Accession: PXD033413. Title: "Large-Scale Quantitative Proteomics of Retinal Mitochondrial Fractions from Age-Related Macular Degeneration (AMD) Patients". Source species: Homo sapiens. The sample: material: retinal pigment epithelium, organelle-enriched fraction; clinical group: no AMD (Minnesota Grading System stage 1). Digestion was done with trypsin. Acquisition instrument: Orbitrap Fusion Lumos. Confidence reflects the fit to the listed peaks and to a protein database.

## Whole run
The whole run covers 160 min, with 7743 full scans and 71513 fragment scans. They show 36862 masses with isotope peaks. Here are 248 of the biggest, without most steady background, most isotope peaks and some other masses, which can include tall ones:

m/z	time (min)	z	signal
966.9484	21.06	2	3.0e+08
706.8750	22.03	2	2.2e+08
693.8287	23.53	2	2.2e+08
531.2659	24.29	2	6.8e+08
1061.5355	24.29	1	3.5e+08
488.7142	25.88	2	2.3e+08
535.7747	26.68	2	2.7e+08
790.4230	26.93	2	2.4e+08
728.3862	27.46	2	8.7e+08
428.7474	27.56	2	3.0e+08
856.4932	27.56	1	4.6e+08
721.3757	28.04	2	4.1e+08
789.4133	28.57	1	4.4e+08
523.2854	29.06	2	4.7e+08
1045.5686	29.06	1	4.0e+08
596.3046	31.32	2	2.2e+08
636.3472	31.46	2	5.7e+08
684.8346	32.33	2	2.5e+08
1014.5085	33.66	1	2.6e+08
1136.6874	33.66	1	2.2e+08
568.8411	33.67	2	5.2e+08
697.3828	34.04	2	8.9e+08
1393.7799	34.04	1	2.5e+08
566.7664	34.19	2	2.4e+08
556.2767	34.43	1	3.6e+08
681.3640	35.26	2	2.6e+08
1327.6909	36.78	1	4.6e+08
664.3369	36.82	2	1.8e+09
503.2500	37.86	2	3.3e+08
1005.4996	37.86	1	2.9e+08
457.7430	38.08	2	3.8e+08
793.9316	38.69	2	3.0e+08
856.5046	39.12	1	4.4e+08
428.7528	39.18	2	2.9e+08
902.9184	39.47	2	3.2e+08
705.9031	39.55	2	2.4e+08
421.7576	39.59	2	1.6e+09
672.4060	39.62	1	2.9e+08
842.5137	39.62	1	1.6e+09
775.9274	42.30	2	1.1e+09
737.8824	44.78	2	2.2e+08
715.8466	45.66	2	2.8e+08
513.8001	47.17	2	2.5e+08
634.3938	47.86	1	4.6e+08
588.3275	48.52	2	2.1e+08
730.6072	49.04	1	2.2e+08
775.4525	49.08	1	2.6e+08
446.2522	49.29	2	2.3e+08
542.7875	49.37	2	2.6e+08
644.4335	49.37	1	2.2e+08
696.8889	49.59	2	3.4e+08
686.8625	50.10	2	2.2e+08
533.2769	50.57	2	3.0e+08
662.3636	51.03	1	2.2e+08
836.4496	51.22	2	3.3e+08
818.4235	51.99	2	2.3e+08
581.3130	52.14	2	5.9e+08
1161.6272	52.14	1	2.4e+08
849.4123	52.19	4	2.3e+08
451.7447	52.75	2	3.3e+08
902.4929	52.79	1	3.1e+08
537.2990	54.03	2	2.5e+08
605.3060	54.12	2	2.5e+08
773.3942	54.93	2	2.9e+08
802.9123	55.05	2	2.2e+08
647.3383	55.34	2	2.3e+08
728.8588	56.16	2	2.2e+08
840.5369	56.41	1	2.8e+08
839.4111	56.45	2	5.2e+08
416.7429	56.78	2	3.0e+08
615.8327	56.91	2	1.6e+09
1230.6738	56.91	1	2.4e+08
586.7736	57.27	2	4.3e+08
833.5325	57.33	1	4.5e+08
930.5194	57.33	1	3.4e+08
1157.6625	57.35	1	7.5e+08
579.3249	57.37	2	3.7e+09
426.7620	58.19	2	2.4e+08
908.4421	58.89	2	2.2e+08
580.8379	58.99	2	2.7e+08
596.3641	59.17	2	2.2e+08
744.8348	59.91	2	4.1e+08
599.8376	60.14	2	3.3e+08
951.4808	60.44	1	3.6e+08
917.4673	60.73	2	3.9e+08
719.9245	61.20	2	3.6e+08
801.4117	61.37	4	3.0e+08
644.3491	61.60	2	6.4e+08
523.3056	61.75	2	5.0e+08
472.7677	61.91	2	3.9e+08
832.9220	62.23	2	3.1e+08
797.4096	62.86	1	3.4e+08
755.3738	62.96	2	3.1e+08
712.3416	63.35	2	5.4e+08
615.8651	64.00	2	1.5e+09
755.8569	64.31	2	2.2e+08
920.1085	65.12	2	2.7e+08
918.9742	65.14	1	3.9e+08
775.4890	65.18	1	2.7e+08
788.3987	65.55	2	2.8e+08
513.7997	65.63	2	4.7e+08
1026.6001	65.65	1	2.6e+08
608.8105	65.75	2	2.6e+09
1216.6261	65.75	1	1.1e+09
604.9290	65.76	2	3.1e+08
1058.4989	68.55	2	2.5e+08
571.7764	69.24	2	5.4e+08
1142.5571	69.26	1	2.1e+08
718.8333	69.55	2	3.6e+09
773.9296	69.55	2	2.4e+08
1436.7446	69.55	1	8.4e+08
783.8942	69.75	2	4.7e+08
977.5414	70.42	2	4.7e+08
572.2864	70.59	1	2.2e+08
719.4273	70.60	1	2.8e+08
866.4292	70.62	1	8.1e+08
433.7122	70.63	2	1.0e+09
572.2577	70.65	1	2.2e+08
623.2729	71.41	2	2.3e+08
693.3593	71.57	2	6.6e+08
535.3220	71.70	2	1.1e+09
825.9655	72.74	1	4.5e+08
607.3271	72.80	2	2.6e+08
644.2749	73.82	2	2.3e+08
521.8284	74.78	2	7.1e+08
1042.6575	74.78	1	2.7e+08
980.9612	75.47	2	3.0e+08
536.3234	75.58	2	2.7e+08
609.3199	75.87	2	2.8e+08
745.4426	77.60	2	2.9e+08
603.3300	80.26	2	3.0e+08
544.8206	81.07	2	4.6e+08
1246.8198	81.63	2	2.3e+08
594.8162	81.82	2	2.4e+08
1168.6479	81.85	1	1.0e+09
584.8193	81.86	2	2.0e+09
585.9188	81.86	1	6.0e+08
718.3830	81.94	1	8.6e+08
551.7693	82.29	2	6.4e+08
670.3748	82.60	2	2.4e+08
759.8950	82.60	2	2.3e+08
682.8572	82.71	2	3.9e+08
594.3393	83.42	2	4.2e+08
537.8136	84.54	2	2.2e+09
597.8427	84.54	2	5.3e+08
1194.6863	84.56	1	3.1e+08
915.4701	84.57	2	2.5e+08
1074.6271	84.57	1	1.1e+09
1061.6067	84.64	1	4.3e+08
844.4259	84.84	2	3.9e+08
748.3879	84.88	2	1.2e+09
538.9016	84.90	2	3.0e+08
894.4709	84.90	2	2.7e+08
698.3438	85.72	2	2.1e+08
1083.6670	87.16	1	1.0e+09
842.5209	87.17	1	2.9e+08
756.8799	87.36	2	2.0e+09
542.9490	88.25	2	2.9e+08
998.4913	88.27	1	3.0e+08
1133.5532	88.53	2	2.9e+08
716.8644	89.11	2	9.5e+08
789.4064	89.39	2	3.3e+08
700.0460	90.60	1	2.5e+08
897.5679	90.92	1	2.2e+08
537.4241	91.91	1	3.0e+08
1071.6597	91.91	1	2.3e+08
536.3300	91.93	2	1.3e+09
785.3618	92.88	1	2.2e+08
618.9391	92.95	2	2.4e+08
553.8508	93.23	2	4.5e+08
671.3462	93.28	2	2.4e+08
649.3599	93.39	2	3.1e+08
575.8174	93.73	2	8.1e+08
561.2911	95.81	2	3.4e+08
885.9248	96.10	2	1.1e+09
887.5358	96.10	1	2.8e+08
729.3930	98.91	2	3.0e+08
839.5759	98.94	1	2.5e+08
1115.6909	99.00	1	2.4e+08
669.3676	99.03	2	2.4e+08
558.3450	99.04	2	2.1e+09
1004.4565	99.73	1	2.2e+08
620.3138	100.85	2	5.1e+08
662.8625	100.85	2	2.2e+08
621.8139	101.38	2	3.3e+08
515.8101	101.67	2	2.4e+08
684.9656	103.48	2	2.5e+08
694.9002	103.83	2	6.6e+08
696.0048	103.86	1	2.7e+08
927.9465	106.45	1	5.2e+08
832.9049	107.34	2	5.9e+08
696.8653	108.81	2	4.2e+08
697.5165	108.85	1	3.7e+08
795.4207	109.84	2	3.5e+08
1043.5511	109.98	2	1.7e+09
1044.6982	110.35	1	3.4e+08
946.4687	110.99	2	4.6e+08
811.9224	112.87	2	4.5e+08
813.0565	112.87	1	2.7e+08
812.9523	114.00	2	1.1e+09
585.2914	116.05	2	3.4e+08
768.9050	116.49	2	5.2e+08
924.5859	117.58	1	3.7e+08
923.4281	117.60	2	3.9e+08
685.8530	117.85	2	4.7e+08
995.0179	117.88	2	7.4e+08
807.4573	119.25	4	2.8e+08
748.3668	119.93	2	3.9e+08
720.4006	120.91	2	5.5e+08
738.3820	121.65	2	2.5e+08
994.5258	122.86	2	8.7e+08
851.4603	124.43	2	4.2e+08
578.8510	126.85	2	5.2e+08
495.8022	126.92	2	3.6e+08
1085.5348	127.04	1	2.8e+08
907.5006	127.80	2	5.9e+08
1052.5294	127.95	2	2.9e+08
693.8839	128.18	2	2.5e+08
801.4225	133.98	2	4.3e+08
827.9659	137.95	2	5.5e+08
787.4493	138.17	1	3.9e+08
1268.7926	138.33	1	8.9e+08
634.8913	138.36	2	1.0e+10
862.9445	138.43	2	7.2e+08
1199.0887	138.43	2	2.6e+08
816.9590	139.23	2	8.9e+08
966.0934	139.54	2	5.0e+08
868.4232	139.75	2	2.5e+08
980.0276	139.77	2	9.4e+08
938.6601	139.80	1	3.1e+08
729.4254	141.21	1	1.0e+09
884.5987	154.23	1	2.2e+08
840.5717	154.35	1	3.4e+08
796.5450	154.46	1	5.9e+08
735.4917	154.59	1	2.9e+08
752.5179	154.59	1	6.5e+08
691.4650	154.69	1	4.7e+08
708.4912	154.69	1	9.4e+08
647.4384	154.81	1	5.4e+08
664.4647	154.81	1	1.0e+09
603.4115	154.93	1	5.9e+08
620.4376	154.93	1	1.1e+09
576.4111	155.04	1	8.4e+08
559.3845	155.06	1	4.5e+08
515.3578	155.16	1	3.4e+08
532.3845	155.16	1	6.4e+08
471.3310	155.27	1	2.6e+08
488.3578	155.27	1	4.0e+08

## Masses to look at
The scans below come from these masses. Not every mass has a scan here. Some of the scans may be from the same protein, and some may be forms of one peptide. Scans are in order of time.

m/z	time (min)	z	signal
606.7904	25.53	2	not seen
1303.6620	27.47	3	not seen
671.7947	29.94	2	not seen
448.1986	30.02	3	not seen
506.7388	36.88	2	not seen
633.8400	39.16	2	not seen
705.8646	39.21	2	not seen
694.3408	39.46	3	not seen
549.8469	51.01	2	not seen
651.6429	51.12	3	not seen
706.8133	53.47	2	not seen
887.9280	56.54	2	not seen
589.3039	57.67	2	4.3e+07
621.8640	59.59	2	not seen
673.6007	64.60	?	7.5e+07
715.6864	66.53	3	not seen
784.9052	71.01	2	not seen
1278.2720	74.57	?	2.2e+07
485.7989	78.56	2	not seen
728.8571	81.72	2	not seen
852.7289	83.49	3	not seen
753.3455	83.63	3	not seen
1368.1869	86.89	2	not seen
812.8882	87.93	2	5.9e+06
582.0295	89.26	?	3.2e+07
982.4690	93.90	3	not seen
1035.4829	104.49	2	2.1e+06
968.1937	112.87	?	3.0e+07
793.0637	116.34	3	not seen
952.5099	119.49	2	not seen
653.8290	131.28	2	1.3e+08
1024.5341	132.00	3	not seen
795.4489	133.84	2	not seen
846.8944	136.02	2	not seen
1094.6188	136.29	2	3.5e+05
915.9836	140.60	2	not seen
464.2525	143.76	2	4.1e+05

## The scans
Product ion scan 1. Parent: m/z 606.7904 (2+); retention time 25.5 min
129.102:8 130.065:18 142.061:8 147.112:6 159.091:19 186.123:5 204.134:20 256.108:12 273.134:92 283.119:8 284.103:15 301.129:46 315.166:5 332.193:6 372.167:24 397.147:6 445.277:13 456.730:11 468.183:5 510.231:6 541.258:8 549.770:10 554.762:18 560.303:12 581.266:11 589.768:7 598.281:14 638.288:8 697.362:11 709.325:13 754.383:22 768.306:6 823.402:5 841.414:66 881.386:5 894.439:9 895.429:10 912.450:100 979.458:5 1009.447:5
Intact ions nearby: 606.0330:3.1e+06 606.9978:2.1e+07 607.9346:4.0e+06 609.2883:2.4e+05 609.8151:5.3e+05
Leading candidate: NWASGHDLQGK [0.99]
Source protein: NADH dehydrogenase [ubiquinone] 1 alpha subcomplex subunit 7 (NDUFA7, O95182)
Peak labels: y1-H2O at 129.102; y1 at 147.112; immonium W at 159.091; y2-H2O at 186.123; y2 at 204.134; a2 at 273.134; b2-H2O at 283.119; b2-NH3 at 284.103; b2 at 301.129; y3-NH3 at 315.166; y3 at 332.193; b3 at 372.167; int SGHD at 397.147; y4 at 445.277; y9++ at 456.730; y10-NH3++ at 541.258; y10++ at 549.770; y5 at 560.303; p-NH3++ at 598.281; y6 at 697.362; y7 at 754.383; b7 at 768.306; y8-H2O at 823.402; y8 at 841.414; b8 at 881.386; y9-H2O at 894.439; y9-NH3 at 895.429; y9 at 912.450; b9 at 1009.447

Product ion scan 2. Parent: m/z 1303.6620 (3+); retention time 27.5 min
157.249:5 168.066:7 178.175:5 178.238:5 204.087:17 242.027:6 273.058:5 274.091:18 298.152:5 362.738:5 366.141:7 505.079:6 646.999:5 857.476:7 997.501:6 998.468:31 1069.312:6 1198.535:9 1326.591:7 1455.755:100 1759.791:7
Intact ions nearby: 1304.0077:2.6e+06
Leading candidate: RC[+57.0215]LLALVLFC[+57.0215]AWGTLAVVAQKPGAGC[+57.0215]PSRC[+57.0215]LC[+57.0215]FR picked at isotope +1 [0.40] / RC[+57.0215]LLALVLFC[+57.0215]AWGTLAVVAQ[+0.9840]KPGAGC[+57.0215]PSRC[+57.0215]LC[+57.0215]FR [0.15]
Source protein: Peroxidasin homolog (PXDN, Q92626), if the peptide is right
Peak labels for the first candidate: y4++ at 298.152; y7 at 998.468; b27++ at 1455.755

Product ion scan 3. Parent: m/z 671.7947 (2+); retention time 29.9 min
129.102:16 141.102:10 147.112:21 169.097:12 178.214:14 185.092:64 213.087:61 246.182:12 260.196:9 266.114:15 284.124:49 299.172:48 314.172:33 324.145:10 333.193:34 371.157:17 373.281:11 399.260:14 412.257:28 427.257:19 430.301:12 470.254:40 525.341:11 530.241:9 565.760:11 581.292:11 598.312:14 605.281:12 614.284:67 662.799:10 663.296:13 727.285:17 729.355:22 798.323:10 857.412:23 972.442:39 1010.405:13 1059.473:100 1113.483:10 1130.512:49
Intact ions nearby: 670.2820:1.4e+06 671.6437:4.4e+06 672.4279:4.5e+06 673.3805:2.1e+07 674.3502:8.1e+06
Leading candidate: DPASDQMQHWK [0.99]
Source protein: Catalase (CAT, P04040)
Peak labels: y1-H2O at 129.102; int PA-CO at 141.102; y1 at 147.112; int PA at 169.097; a2 at 185.092; b2 at 213.087; b3-H2O at 266.114; b3 at 284.124; int HW at 324.145; y2 at 333.193; b4 at 371.157; y3 at 470.254; y8++ at 530.241; y9++ at 565.760; y4-NH3 at 581.292; y4 at 598.312; y10-H2O++ at 605.281; y10++ at 614.284; p-H2O++ at 662.799; p-H2O++ iso1 at 663.296; y5 at 729.355; y6 at 857.412; y7 at 972.442; b9 at 1010.405; y8 at 1059.473; y9-NH3 at 1113.483; y9 at 1130.512

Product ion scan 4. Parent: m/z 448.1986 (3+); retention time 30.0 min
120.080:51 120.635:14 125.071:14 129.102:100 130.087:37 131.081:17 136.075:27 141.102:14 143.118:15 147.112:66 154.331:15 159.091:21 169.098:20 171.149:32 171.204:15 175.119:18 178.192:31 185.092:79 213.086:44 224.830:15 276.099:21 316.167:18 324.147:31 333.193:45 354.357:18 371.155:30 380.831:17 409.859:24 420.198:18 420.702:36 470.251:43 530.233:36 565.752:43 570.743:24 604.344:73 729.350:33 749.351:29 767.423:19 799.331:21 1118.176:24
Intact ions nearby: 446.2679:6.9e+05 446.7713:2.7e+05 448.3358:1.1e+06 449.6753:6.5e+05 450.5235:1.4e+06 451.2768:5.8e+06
Same neutral mass as scan 3, in a different charge state and at about the same time. Recurring here: that scan's b2, b4, y1, y2, y3, y5, y8++ and y9++.
Leading candidate: DPASDQMQHWK [0.99]
Source protein: Catalase (CAT, P04040)
Peak labels: y1-H2O at 129.102; y1-NH3 at 130.087; int PA-CO at 141.102; y1 at 147.112; immonium W at 159.091; int PA at 169.098; a2 at 185.092; b2 at 213.086; y2-NH3 at 316.167; int HW at 324.147; y2 at 333.193; b4 at 371.155; y10+++ at 409.859; y6-NH3++ at 420.702; y3 at 470.251; y8++ at 530.233; y9++ at 565.752; y5 at 729.350

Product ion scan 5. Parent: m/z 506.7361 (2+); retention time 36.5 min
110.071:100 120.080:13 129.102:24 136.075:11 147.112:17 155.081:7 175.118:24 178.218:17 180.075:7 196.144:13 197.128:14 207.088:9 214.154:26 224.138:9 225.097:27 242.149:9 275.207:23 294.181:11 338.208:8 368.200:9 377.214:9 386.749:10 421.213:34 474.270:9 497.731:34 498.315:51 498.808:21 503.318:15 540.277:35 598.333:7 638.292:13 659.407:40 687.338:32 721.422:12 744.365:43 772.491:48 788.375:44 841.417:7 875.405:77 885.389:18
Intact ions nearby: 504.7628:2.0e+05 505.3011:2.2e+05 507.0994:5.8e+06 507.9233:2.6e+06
Leading candidate: HSTSMFFR [0.99]
Source protein: Macrophage colony-stimulating factor 1 receptor (CSF1R, P07333)
Peak labels: immonium H at 110.071; immonium F at 120.080; y1 at 175.118; b2-H2O at 207.088; b2 at 225.097; p-H2O++ at 497.731; y6 at 788.375; y7 at 875.405
Likely interfering peptide: DGPGFYTTR/2 at m/z 507.24, with y3 at 377.214; y4 at 540.277; y6 at 744.365; y7 at 841.417

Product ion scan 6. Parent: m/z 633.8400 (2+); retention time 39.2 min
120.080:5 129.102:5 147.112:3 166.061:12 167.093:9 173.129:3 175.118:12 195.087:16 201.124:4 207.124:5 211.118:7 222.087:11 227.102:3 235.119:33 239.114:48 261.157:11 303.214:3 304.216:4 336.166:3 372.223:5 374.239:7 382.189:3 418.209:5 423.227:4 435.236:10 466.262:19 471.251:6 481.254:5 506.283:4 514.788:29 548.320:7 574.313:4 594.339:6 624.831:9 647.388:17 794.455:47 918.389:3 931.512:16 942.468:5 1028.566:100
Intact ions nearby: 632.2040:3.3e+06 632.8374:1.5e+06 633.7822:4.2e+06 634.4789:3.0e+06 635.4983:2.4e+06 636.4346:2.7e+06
Leading candidate: THPHFVIPYR [0.99]
Source protein: Amyloid-beta precursor protein (APP, P05067)
Peak labels: immonium F at 120.080; y1 at 175.118; int HP-CO at 207.124; a2 at 211.118; int HP at 235.119; b2 at 239.114; b3 at 336.166; int PHF at 382.189; y3-NH3 at 418.209; y3 at 435.236; y7++ at 466.262; int PHFV at 481.254; y8++ at 514.788; y4 at 548.320; int PHFVI at 594.339; p-H2O++ at 624.831; y5 at 647.388; y6 at 794.455; y7 at 931.512; y8 at 1028.566

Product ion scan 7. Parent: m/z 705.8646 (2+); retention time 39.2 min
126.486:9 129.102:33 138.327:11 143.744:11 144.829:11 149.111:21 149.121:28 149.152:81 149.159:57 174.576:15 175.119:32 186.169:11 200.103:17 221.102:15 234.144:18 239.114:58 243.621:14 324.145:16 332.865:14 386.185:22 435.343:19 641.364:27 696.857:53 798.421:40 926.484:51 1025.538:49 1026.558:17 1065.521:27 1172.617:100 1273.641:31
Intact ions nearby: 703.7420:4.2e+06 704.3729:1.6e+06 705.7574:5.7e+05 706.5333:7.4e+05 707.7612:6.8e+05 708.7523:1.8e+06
Leading candidate: HTFVQSGSHLAAR [0.99]
Source protein: Catalase (CAT, P04040)
Peak labels: y1 at 175.119; b2-H2O at 221.102; b2 at 239.114; b3 at 386.185; p-H2O++ at 696.857; y8 at 798.421; y9 at 926.484; y10 at 1025.538; y11 at 1172.617

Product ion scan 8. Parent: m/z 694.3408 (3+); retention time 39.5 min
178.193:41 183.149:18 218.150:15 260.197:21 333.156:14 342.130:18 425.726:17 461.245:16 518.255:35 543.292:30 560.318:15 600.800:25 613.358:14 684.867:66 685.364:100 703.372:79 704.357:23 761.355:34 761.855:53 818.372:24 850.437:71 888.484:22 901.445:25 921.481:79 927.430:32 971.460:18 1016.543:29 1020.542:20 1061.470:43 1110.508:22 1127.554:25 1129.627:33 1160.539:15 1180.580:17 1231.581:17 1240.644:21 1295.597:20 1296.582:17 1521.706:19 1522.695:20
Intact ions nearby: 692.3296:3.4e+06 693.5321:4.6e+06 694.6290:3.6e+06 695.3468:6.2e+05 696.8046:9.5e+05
Leading candidate: KVFANPEDC[+57.0215]VAFGKGENAK [0.99]
Source protein: Microsomal glutathione S-transferase 1 (MGST1, P10620)
Peak labels: y2 at 218.150; int FAN at 333.156; int PED at 342.130; y8++ at 425.726; y4 at 461.245; y5 at 518.255; b5-NH3 at 543.292; b5 at 560.318; y7-H2O at 685.364; y7 at 703.372; y14++ at 761.355; y14++ iso1 at 761.855; y15++ at 818.372; y8 at 850.437; b8 at 901.445; y9 at 921.481; y17++ at 927.430; y10 at 1020.542; b9 at 1061.470; b10 at 1160.539; y11 at 1180.580; b11 at 1231.581; y12 at 1295.597; y14 at 1521.706

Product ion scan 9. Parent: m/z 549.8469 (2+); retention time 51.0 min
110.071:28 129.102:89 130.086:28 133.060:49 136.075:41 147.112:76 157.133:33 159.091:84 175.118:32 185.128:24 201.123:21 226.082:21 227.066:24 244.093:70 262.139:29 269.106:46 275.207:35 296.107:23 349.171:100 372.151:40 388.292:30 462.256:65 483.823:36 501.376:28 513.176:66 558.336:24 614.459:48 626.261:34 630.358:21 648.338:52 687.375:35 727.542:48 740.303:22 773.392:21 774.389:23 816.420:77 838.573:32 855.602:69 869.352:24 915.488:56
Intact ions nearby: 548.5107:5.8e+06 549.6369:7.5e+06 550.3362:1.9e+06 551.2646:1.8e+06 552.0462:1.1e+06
Leading candidate: DQQLLLLKK [0.99]
Source protein: Acyl-CoA:lysophosphatidylglycerol acyltransferase 1 (LPGAT1, Q92604)
Peak labels: y1-H2O at 129.102; y1-NH3 at 130.086; y1 at 147.112; b2-H2O at 226.082; b2-NH3 at 227.066; b2 at 244.093; y2 at 275.207; b3 at 372.151; y3 at 388.292; y8-NH3++ at 483.823; y4 at 501.376; y5 at 614.459; y6 at 727.542; y7-NH3 at 838.573; y7 at 855.602
Likely interfering peptide: MHEDINEEWISDK/3 at m/z 549.24, with y2 at 262.139; b2 at 269.106; y3 at 349.171; y4 at 462.256; b4 at 513.176; b5 at 626.261; y5 at 648.338; b6 at 740.303

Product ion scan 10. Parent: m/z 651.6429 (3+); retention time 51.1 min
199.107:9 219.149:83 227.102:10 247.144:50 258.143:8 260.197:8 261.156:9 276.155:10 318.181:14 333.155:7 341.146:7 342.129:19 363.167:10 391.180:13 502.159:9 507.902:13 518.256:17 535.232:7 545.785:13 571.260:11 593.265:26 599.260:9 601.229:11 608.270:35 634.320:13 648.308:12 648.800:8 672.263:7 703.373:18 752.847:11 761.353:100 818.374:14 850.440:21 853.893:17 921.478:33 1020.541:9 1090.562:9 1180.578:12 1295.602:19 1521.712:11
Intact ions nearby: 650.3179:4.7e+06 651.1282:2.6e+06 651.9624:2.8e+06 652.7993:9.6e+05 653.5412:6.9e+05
Compared with scan 8, this peptide measures about 128.09 Da lighter. The peaks in common include that scan's y8, y9, y10, y11, y12, y14, y14++ and y15++.
Leading candidate: VFANPEDC[+57.0215]VAFGKGENAK [0.99]
Source protein: Microsomal glutathione S-transferase 1 (MGST1, P10620)
Peak labels: int PE-CO at 199.107; a2 at 219.149; int PE at 227.102; b2 at 247.144; b3 at 318.181; int FAN at 333.155; int NPE at 341.146; int PED at 342.129; int PEDC[+57.0215] at 502.159; y5 at 518.256; int PEDC[+57.0215]V at 601.229; y12++ at 648.308; int PEDC[+57.0215]VA at 672.263; y7 at 703.373; y14-NH3++ at 752.847; y14++ at 761.353; y15++ at 818.374; y8 at 850.440; y16++ at 853.893; y9 at 921.478; y10 at 1020.541; y11 at 1180.578; y12 at 1295.602; y14 at 1521.712

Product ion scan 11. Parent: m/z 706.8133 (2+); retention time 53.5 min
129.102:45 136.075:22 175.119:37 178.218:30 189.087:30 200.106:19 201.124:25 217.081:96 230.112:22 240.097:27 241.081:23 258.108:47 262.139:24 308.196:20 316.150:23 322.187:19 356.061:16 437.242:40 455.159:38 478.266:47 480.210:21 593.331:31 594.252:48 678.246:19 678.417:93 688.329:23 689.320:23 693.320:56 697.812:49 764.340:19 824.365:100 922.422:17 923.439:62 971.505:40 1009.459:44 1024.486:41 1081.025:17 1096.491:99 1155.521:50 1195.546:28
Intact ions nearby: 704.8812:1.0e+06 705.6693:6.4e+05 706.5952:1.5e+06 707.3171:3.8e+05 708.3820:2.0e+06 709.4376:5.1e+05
Leading candidate: QEMTVMVNSMDK [0.99]
Source protein: Receptor-type tyrosine-protein phosphatase mu (PTPRM, P28827)
Peak labels: y1-H2O at 129.102; a2 at 230.112; b2-H2O at 240.097; b2-NH3 at 241.081; b2 at 258.108; y2 at 262.139; y4 at 480.210; y5 at 594.252; y6 at 693.320; p-H2O++ at 697.812; y7 at 824.365; y8 at 923.439; y9 at 1024.486; y10 at 1155.521

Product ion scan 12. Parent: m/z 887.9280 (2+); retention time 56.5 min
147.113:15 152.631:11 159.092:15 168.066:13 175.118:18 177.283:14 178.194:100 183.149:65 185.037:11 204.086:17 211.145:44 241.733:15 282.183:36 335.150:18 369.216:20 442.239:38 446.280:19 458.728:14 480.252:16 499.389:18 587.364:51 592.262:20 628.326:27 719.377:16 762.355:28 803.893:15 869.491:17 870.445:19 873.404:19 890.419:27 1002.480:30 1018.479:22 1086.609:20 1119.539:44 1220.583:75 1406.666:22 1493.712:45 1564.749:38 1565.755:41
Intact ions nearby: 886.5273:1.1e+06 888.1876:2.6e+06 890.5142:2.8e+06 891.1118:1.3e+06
Leading candidate: PLASWTTQQGIQEC[+57.0215]R [0.99]
Source protein: Peroxisomal acyl-coenzyme A oxidase 3 (ACOX3, O15254)
Peak labels: immonium W at 159.092; y1 at 175.118; a2 at 183.149; b2 at 211.145; b3 at 282.183; y2 at 335.150; b4 at 369.216; y4 at 592.262; y6 at 762.355; y7-NH3 at 873.404; y7 at 890.419; y8 at 1018.479; y9 at 1119.539; y10 at 1220.583; y11 at 1406.666; y12 at 1493.712; y13 at 1564.749; y13 iso1 at 1565.755

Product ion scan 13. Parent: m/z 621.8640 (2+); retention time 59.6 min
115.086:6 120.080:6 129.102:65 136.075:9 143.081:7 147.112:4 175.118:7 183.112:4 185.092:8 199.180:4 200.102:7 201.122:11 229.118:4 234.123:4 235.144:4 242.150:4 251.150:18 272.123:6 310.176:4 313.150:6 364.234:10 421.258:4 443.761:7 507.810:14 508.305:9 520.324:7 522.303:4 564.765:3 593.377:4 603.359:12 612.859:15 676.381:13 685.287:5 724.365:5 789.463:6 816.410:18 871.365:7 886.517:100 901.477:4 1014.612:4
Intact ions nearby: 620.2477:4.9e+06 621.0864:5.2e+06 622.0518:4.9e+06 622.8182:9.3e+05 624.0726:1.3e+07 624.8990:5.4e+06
Leading candidate: EVKPLGLTVMR [0.99]
Source protein: Phytanoyl-CoA dioxygenase, peroxisomal (PHYH, O14832)
Peak labels: y1 at 175.118; a2 at 201.122; b2 at 229.118; y8++ at 443.761; y9++ at 507.810; p-H2O++ at 612.859; y6 at 676.381; y7 at 789.463; y8 at 886.517; y9 at 1014.612

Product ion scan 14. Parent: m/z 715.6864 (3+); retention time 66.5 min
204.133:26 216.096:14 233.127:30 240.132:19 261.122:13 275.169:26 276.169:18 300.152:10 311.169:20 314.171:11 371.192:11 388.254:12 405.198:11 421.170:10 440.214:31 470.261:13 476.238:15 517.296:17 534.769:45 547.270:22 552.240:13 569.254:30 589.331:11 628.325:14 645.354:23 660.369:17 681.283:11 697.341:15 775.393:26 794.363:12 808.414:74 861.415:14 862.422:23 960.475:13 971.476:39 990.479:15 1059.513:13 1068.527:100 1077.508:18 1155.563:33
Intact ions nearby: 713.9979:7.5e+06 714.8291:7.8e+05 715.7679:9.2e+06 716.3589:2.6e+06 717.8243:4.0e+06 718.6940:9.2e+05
Leading candidate: FKAELADSQSPYYQELAGK [0.99]
Source protein: Interphotoreceptor matrix proteoglycan 1 (IMPG1, Q17R60)
Peak labels: y2 at 204.133; int SQ at 216.096; int PY-CO at 233.127; int PY at 261.122; y3 at 275.169; b2 at 276.169; int LAD at 300.152; y6-H2O++ at 314.171; int QEL at 371.192; y4 at 388.254; int YQE at 421.170; y5 at 517.296; y9++ at 534.769; int PYYQ at 552.240; b5 at 589.331; y6-NH3 at 628.325; y6 at 645.354; b6 at 660.369; int PYYQE at 681.283; b7 at 775.393; int PYYQEL at 794.363; y7 at 808.414; b8 at 862.422; y8 at 971.476; b9 at 990.479; b10-H2O at 1059.513; y9 at 1068.527; b10 at 1077.508; y10 at 1155.563

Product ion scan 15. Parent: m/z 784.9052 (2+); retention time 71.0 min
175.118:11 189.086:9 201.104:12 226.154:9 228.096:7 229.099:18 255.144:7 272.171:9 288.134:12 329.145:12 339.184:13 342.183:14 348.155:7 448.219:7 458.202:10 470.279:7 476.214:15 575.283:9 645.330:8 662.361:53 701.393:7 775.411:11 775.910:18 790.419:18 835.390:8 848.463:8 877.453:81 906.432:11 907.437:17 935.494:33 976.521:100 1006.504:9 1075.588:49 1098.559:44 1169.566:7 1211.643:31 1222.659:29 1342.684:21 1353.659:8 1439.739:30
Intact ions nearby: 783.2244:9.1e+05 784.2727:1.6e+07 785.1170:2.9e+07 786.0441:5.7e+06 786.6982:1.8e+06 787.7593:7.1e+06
Leading candidate: STGTFVVSQPLNYR [0.99]
Source protein: 4-trimethylaminobutyraldehyde dehydrogenase (ALDH9A1, P49189)
Peak labels: y1 at 175.118; b2 at 189.086; b3-H2O at 228.096; b4-H2O at 329.145; b5-H2O at 476.214; b6-H2O at 575.283; y5-NH3 at 645.330; y5 at 662.361; p-H2O++ at 775.910; y6 at 790.419; y7 at 877.453; y8 at 976.521; y9 at 1075.588; y10 at 1222.659
Likely interfering peptide: KPMLYSFQTSLPR/2 at m/z 784.42, with b2 at 226.154; y2 at 272.171; b4 at 470.279; y6 at 701.393; y7 at 848.463; y8 at 935.494; y9 at 1098.559; y10 at 1211.643; y11 at 1342.684; y12 at 1439.739

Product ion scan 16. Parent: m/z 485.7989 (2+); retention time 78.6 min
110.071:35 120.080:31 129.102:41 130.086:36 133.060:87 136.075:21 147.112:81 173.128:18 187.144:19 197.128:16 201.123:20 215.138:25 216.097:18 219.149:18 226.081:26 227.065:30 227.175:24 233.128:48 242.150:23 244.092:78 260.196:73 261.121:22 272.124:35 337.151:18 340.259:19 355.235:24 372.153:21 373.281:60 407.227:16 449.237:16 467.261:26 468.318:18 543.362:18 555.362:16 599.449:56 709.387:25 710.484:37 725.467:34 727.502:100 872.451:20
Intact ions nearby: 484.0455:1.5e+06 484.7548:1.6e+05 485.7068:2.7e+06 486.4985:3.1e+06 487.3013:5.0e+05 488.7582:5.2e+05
Against scan 9, the neutral mass is about 128.10 Da lighter. The peaks in common include scan 9's b2, b3 and y1. Shifted by that mass: scan 9's y3 to 260.196 (y2 here), y4 to 373.281 (y3 here), y6 to 599.449 (y5 here), y7 to 727.502 (y6 here).
Leading candidate: DQQLLLLK [0.99]
Source protein: Acyl-CoA:lysophosphatidylglycerol acyltransferase 1 (LPGAT1, Q92604)
Peak labels: y1-H2O at 129.102; y1-NH3 at 130.086; y1 at 147.112; a2 at 216.097; b2-H2O at 226.081; b2-NH3 at 227.065; int LL at 227.175; int QL at 242.150; b2 at 244.092; y2 at 260.196; int LLL at 340.259; int QLL at 355.235; b3 at 372.153; y3 at 373.281; int QLLL at 468.318; y5 at 599.449; y6-NH3 at 710.484; y6 at 727.502

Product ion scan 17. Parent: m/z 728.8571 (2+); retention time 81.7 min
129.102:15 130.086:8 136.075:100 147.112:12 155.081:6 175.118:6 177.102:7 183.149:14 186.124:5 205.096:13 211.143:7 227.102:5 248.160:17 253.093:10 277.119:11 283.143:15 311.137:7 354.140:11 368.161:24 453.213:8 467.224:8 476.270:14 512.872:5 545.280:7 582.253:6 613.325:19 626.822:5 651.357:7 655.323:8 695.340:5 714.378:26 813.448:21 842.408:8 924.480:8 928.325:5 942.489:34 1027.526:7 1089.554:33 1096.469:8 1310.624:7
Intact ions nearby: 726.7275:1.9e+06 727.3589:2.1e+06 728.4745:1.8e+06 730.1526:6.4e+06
Leading candidate: FGYFEVTHDITK [0.99]
Source protein: Catalase (CAT, P04040)
Peak labels: y1-H2O at 129.102; y1-NH3 at 130.086; immonium Y at 136.075; y1 at 147.112; a2 at 177.102; b2 at 205.096; y2 at 248.160; int HD at 253.093; int FE at 277.119; int YF-CO at 283.143; int YF at 311.137; int THD at 354.140; b3 at 368.161; int EVTH at 467.224; y4 at 476.270; y9++ at 545.280; y5 at 613.325; y10++ at 626.822; y11++ at 655.323; y6 at 714.378; y7 at 813.448; y8-H2O at 924.480; y8 at 942.489; y9 at 1089.554; b9 at 1096.469

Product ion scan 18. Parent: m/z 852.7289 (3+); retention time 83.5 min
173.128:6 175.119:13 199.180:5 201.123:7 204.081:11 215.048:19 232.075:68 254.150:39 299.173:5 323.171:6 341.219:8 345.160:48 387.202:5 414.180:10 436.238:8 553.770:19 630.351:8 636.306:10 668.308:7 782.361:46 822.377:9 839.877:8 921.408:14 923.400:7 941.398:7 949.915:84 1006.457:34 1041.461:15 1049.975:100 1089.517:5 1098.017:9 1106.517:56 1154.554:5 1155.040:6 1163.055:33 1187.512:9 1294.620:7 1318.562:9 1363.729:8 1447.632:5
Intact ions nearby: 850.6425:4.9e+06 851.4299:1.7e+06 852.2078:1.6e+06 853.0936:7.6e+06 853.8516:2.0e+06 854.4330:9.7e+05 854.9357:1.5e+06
Leading candidate: AC[+57.0215]LISLGYDVENDRQGEAEFNR [0.99]
Source protein: Alpha-actinin-4 (ACTN4, O43707)
Peak labels: int IS-CO at 173.128; y1 at 175.119; int IS at 201.123; a2 at 204.081; b2 at 232.075; b3 at 345.160; y3 at 436.238; y9++ at 553.770; y5 at 636.306; y11++ at 668.308; y13++ at 782.361; y7 at 822.377; y14++ at 839.877; y15++ at 921.408; y16-NH3++ at 941.398; y16++ at 949.915; y17++ at 1006.457; y18-NH3++ at 1041.461; y18++ at 1049.975; y9-NH3 at 1089.517; y19-NH3++ at 1098.017; y20-NH3++ at 1154.554; y20++ at 1163.055; y11-NH3 at 1318.562; y12-NH3 at 1447.632

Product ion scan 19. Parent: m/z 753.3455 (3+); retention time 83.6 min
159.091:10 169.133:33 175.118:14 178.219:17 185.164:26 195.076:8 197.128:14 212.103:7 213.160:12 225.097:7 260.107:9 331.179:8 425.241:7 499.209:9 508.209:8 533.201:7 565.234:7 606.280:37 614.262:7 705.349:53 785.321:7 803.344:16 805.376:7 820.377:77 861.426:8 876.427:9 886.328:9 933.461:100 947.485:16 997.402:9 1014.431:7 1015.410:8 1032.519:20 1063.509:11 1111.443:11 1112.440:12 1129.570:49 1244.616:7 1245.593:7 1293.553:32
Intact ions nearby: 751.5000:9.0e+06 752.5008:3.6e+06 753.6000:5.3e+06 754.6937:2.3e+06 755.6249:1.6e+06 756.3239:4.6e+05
Leading candidate: NPDSHGYDKDPVLDVWNMR [0.99]
Source protein: NADH dehydrogenase [ubiquinone] 1 beta subcomplex subunit 11, mitochondrial (NDUFB11, Q9NX14)
Peak labels: immonium W at 159.091; int PV-CO at 169.133; y1 at 175.118; int VL-CO at 185.164; b2-NH3 at 195.076; int PV at 197.128; b2 at 212.103; int VL at 213.160; int SH at 225.097; int DPVL at 425.241; b9-NH3++ at 499.209; b5-H2O at 533.201; b10++ at 565.234; y4 at 606.280; y5 at 705.349; y6-NH3 at 803.344; y6 at 820.377; b8 at 886.328; y7 at 933.461; b9-NH3 at 997.402; b9 at 1014.431; y8 at 1032.519; y18-H2O++ at 1063.509; b10-H2O at 1111.443; b10-NH3 at 1112.440; y9 at 1129.570; y10 at 1244.616

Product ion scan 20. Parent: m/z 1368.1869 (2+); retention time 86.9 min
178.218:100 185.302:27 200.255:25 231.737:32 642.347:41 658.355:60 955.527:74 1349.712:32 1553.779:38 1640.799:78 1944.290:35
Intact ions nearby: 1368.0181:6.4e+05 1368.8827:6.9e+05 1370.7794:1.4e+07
Leading candidate: LPSSSGLPAADVSPATAEEPLSPSTPTR [0.60]
Source protein: Zinc finger ZZ-type and EF-hand domain-containing protein 1 (ZZEF1, O43149), if the peptide is right
Peak labels: b7 at 642.347; y6 at 658.355; y9 at 955.527; y15 at 1553.779; y16 at 1640.799

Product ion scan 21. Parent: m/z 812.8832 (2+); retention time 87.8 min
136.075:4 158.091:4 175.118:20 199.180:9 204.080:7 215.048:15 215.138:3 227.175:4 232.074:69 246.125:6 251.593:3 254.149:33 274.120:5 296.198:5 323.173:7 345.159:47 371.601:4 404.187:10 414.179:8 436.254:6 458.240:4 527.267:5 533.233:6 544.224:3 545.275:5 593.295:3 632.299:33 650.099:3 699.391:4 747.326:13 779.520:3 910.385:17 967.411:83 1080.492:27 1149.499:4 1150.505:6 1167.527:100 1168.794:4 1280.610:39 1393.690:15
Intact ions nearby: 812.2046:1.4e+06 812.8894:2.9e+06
Compared with scan 18, the neutral mass is about 931.41 Da lighter. Recurring here: scan 18's b2, b3 and y1.
Leading candidate: AC[+57.0215]LISLGYDVENDR [0.99]
Source protein: Alpha-actinin-4 (ACTN4, O43707)
Peak labels: immonium Y at 136.075; y1-NH3 at 158.091; y1 at 175.118; int LI-CO at 199.180; a2 at 204.080; int LI at 227.175; b2 at 232.074; int C[+57.0215]L-CO at 246.125; int C[+57.0215]L at 274.120; b3 at 345.159; y3 at 404.187; b4 at 458.240; b5-H2O at 527.267; y4 at 533.233; b5 at 545.275; y5 at 632.299; y6 at 747.326; y7 at 910.385; y8 at 967.411; y9 at 1080.492; y10-NH3 at 1150.505; y10 at 1167.527; y11 at 1280.610; y12 at 1393.690

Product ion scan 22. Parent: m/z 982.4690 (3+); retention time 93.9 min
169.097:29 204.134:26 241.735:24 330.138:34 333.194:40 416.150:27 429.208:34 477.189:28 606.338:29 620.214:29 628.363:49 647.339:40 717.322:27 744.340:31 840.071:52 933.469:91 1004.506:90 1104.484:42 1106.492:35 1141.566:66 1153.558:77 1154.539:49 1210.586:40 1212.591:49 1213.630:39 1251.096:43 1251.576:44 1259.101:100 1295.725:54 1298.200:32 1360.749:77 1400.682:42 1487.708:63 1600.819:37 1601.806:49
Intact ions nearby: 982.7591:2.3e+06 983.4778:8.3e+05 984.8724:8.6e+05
Leading candidate: VGGTNPNGGSFEEVLSSTAHASAQSLAGGSR [0.90]
Source protein: Tumor protein D53 (TPD52L1, Q16890)
Peak labels: int GGTN at 330.138; b5 at 429.208; y7 at 647.339; y10 at 933.469; y11 at 1004.506; y12 at 1141.566; y24++ at 1153.558; y25++ at 1210.586; y13 at 1212.591; y26++ at 1259.101; y15 at 1400.682; y16 at 1487.708; y17 at 1600.819

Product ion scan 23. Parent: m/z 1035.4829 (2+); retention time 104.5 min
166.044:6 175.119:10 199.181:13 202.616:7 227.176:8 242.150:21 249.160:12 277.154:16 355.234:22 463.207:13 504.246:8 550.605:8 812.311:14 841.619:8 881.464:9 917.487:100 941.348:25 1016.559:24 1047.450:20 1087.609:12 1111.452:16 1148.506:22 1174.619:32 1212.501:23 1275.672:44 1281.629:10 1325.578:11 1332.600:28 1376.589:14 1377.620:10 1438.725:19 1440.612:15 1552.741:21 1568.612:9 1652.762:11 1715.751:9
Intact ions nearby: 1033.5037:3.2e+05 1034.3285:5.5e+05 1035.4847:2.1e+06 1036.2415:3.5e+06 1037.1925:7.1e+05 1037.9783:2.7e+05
Leading candidate: LLQFQDLTGIESM[+15.9949]DQC[+57.0215]R [0.99]
Source protein: FAS-associated factor 2 (FAF2, Q96CS3)
Peak labels: y1 at 175.119; a2 at 199.181; b2 at 227.176; b3 at 355.234; y3 at 463.207; int FQDL at 504.246; y6 at 812.311; y7 at 941.348; b9 at 1016.559; y9-CH4SO at 1047.450; y9 at 1111.452; y10-CH4SO at 1148.506; y10 at 1212.501; y11 at 1325.578; y12 at 1440.612; y14 at 1715.751

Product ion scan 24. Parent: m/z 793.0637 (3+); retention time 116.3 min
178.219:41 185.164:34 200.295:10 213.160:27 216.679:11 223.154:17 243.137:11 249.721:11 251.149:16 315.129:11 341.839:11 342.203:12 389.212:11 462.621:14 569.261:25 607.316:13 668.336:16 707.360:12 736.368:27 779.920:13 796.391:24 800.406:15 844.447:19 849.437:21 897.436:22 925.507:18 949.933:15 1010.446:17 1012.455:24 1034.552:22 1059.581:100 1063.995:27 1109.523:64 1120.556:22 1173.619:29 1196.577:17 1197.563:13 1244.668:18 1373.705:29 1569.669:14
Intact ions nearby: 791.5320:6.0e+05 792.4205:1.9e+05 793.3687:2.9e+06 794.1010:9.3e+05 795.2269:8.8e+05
Leading candidate: KPSTFNLFVFSPDTGAVSGSYR [0.90]
Source protein: Alpha-L-iduronidase (IDUA, P35475)
Peak labels: y5 at 569.261; y6 at 668.336; y8 at 796.391; y9 at 897.436; y10 at 1012.455; b9 at 1034.552; y11 at 1109.523; y12 at 1196.577
Likely interfering peptide: IVEANPLLEAFGNAK/2 at m/z 793.43, with b2 at 213.160; y4 at 389.212; y6 at 607.316; y8 at 849.437; y10 at 1059.581; y11 at 1173.619; y13 at 1373.705

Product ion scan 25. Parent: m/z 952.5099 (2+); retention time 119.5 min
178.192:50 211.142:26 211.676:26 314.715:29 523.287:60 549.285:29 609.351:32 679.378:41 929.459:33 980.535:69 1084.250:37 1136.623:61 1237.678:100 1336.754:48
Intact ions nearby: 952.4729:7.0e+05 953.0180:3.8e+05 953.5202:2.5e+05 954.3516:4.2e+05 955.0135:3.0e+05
Leading candidate: GFSYLVTGVTTVGVAYAAK [0.90]
Source protein: Cytochrome b-c1 complex subunit Rieske, mitochondrial (UQCRFS1, P47985) (or a close relative)
Peak labels: y5 at 523.287; y7 at 679.378; y10 at 980.535; y12 at 1136.623; y13 at 1237.678; y14 at 1336.754

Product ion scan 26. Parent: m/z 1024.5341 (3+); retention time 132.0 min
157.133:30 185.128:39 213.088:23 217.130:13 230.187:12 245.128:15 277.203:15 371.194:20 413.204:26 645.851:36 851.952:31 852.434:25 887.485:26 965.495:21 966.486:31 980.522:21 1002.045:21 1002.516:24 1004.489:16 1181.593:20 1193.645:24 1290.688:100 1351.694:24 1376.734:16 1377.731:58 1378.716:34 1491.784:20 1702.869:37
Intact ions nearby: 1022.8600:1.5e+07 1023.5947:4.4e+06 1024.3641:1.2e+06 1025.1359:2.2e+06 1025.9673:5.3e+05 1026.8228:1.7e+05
Leading candidate: LAADPSVVNLGQGFPDISPPTYVKEELSK [0.90]
Source protein: Kynurenine--oxoglutarate transaminase 3 (KYAT3, Q6YP21)
Peak labels: a2 at 157.133; b2 at 185.128; int DP at 213.088; int FP at 245.128; b4 at 371.194; int PDIS at 413.204; y11++ at 645.851; y15++ at 851.952; b10 at 980.522; y10 at 1193.645; y11 at 1290.688; b14-H2O at 1351.694; y12 at 1377.731; y15 at 1702.869

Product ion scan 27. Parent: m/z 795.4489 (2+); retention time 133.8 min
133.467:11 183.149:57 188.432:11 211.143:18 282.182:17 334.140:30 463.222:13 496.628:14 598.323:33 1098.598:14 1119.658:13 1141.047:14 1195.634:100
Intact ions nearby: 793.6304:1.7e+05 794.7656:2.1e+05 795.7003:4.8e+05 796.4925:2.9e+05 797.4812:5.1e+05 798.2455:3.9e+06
Leading candidate: IAPIPEGSAFFILSK [0.60]
Source protein: Voltage-dependent L-type calcium channel subunit alpha-1D (CACNA1D, Q01668), if the peptide is right
Peak labels: int PI-CO at 183.149; int PI at 211.143; b3 at 282.182; y11++ at 598.323; y10 at 1098.598; y11 at 1195.634

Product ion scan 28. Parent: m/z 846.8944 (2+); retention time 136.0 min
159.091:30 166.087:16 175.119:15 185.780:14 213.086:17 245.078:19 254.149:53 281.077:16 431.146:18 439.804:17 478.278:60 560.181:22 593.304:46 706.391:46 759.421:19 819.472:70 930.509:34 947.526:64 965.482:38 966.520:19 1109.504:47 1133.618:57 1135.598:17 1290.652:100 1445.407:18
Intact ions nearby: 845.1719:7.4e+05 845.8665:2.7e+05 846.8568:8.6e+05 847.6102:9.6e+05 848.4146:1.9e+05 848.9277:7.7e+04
Leading candidate: ADEDEWQLLDGFVR [0.99]
Source protein: GATOR1 complex protein DEPDC5 (DEPDC5, O75140)
Peak labels: immonium W at 159.091; y1 at 175.119; int DE at 245.078; b4 at 431.146; y4 at 478.278; b5 at 560.181; y5 at 593.304; y6 at 706.391; y7 at 819.472; y8-NH3 at 930.509; y8 at 947.526; y9 at 1133.618

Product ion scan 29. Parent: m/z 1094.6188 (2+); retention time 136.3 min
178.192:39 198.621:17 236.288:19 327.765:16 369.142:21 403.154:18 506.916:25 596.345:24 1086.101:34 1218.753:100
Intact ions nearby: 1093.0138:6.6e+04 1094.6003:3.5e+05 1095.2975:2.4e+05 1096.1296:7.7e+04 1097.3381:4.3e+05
Leading candidate: QAADLTQELPSVLLLHQLAK [0.60]
Source protein: Beta-1,3-glucosyltransferase (B3GLCT, Q6Y288), if the peptide is right
Peak labels: b4-NH3 at 369.142; y5 at 596.345; p-NH3++ at 1086.101; y11 at 1218.753

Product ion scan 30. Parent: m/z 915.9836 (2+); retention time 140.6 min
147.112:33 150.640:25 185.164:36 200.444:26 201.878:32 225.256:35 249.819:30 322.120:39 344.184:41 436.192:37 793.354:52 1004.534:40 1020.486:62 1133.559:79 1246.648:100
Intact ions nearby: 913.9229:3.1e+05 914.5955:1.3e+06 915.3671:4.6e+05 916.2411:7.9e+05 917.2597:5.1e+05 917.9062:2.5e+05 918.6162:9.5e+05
Leading candidate: VTPSTVLLQVLEDTC[+57.0215]R [0.90]
Source protein: Tether containing UBX domain for GLUT4 (ASPSCR1, Q9BZE9)
Peak labels: y3 at 436.192; y6 at 793.354; y8 at 1020.486; y9 at 1133.559; y10 at 1246.648

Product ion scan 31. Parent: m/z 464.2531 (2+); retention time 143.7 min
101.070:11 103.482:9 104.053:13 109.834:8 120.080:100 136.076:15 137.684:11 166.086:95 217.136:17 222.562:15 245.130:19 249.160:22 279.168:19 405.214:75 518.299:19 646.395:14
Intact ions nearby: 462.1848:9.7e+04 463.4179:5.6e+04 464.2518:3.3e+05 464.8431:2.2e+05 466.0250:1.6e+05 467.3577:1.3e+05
Leading candidate: VYAALMIF [0.98]
Source protein: Voltage-dependent N-type calcium channel subunit alpha-1B (CACNA1B, Q00975)
Peak labels: immonium M at 104.053; immonium F at 120.080; immonium Y at 136.076; y1 at 166.086; b2-H2O at 245.130; y2 at 279.168; b4 at 405.214; b5 at 518.299

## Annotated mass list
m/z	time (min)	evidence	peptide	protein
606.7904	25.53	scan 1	NWASGHDLQGK	NDUFA7
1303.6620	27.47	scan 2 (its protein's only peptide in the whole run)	RC[+57.0215]LLALVLFC[+57.0215]AWGTLAVVAQKPGAGC[+57.0215]PSRC[+57.0215]LC[+57.0215]FR picked at isotope +1 (only a guess)	PXDN, if the peptide is right (rests on one peptide)
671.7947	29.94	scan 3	DPASDQMQHWK	CAT
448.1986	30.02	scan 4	DPASDQMQHWK	CAT
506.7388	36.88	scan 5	HSTSMFFR	CSF1R
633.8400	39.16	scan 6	THPHFVIPYR	APP
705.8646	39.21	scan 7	HTFVQSGSHLAAR	CAT
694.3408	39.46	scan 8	KVFANPEDC[+57.0215]VAFGKGENAK	MGST1
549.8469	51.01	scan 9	DQQLLLLKK	LPGAT1
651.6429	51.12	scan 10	VFANPEDC[+57.0215]VAFGKGENAK	MGST1
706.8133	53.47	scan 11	QEMTVMVNSMDK	PTPRM
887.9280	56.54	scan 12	PLASWTTQQGIQEC[+57.0215]R	ACOX3
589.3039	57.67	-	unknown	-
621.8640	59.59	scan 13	EVKPLGLTVMR	PHYH
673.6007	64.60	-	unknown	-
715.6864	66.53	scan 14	FKAELADSQSPYYQELAGK	IMPG1
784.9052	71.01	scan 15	STGTFVVSQPLNYR	ALDH9A1
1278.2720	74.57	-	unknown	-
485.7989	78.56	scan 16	DQQLLLLK	LPGAT1
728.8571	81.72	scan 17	FGYFEVTHDITK	CAT
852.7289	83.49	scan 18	AC[+57.0215]LISLGYDVENDRQGEAEFNR	ACTN4
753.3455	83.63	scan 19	NPDSHGYDKDPVLDVWNMR	NDUFB11
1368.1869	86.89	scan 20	LPSSSGLPAADVSPATAEEPLSPSTPTR (uncertain)	ZZEF1, if the peptide is right
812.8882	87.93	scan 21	AC[+57.0215]LISLGYDVENDR	ACTN4
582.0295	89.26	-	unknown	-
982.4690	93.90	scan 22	VGGTNPNGGSFEEVLSSTAHASAQSLAGGSR	TPD52L1
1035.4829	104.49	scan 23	LLQFQDLTGIESM[+15.9949]DQC[+57.0215]R	FAF2
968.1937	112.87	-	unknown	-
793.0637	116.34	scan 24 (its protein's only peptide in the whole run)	KPSTFNLFVFSPDTGAVSGSYR	IDUA (rests on one peptide)
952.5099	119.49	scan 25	GFSYLVTGVTTVGVAYAAK	UQCRFS1 (or a close relative)
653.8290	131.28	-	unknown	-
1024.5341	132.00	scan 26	LAADPSVVNLGQGFPDISPPTYVKEELSK	KYAT3
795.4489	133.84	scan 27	IAPIPEGSAFFILSK (uncertain)	CACNA1D, if the peptide is right
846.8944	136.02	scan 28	ADEDEWQLLDGFVR	DEPDC5
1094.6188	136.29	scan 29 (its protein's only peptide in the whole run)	QAADLTQELPSVLLLHQLAK (uncertain)	B3GLCT, if the peptide is right (rests on one peptide)
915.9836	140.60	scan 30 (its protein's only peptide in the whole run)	VTPSTVLLQVLEDTC[+57.0215]R	ASPSCR1 (rests on one peptide)
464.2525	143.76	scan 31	VYAALMIF	CACNA1B

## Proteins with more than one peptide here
- Scans 3, 4, 7 and 17: 3 peptides of Catalase (CAT, P04040). These scans cover residues 6-16, 82-93 and 510-522 of its 527 residues.
- Scans 8 and 10: 2 peptides of Microsomal glutathione S-transferase 1 (MGST1, P10620). These scans cover residues 42-60 of its 155 residues.
- Scans 9 and 16: 2 peptides of Acyl-CoA:lysophosphatidylglycerol acyltransferase 1 (LPGAT1, Q92604). These scans cover residues 157-165 of its 370 residues.
- Scans 18 and 21: 2 peptides of Alpha-actinin-4 (ACTN4, O43707). These scans cover residues 792-813 of its 911 residues.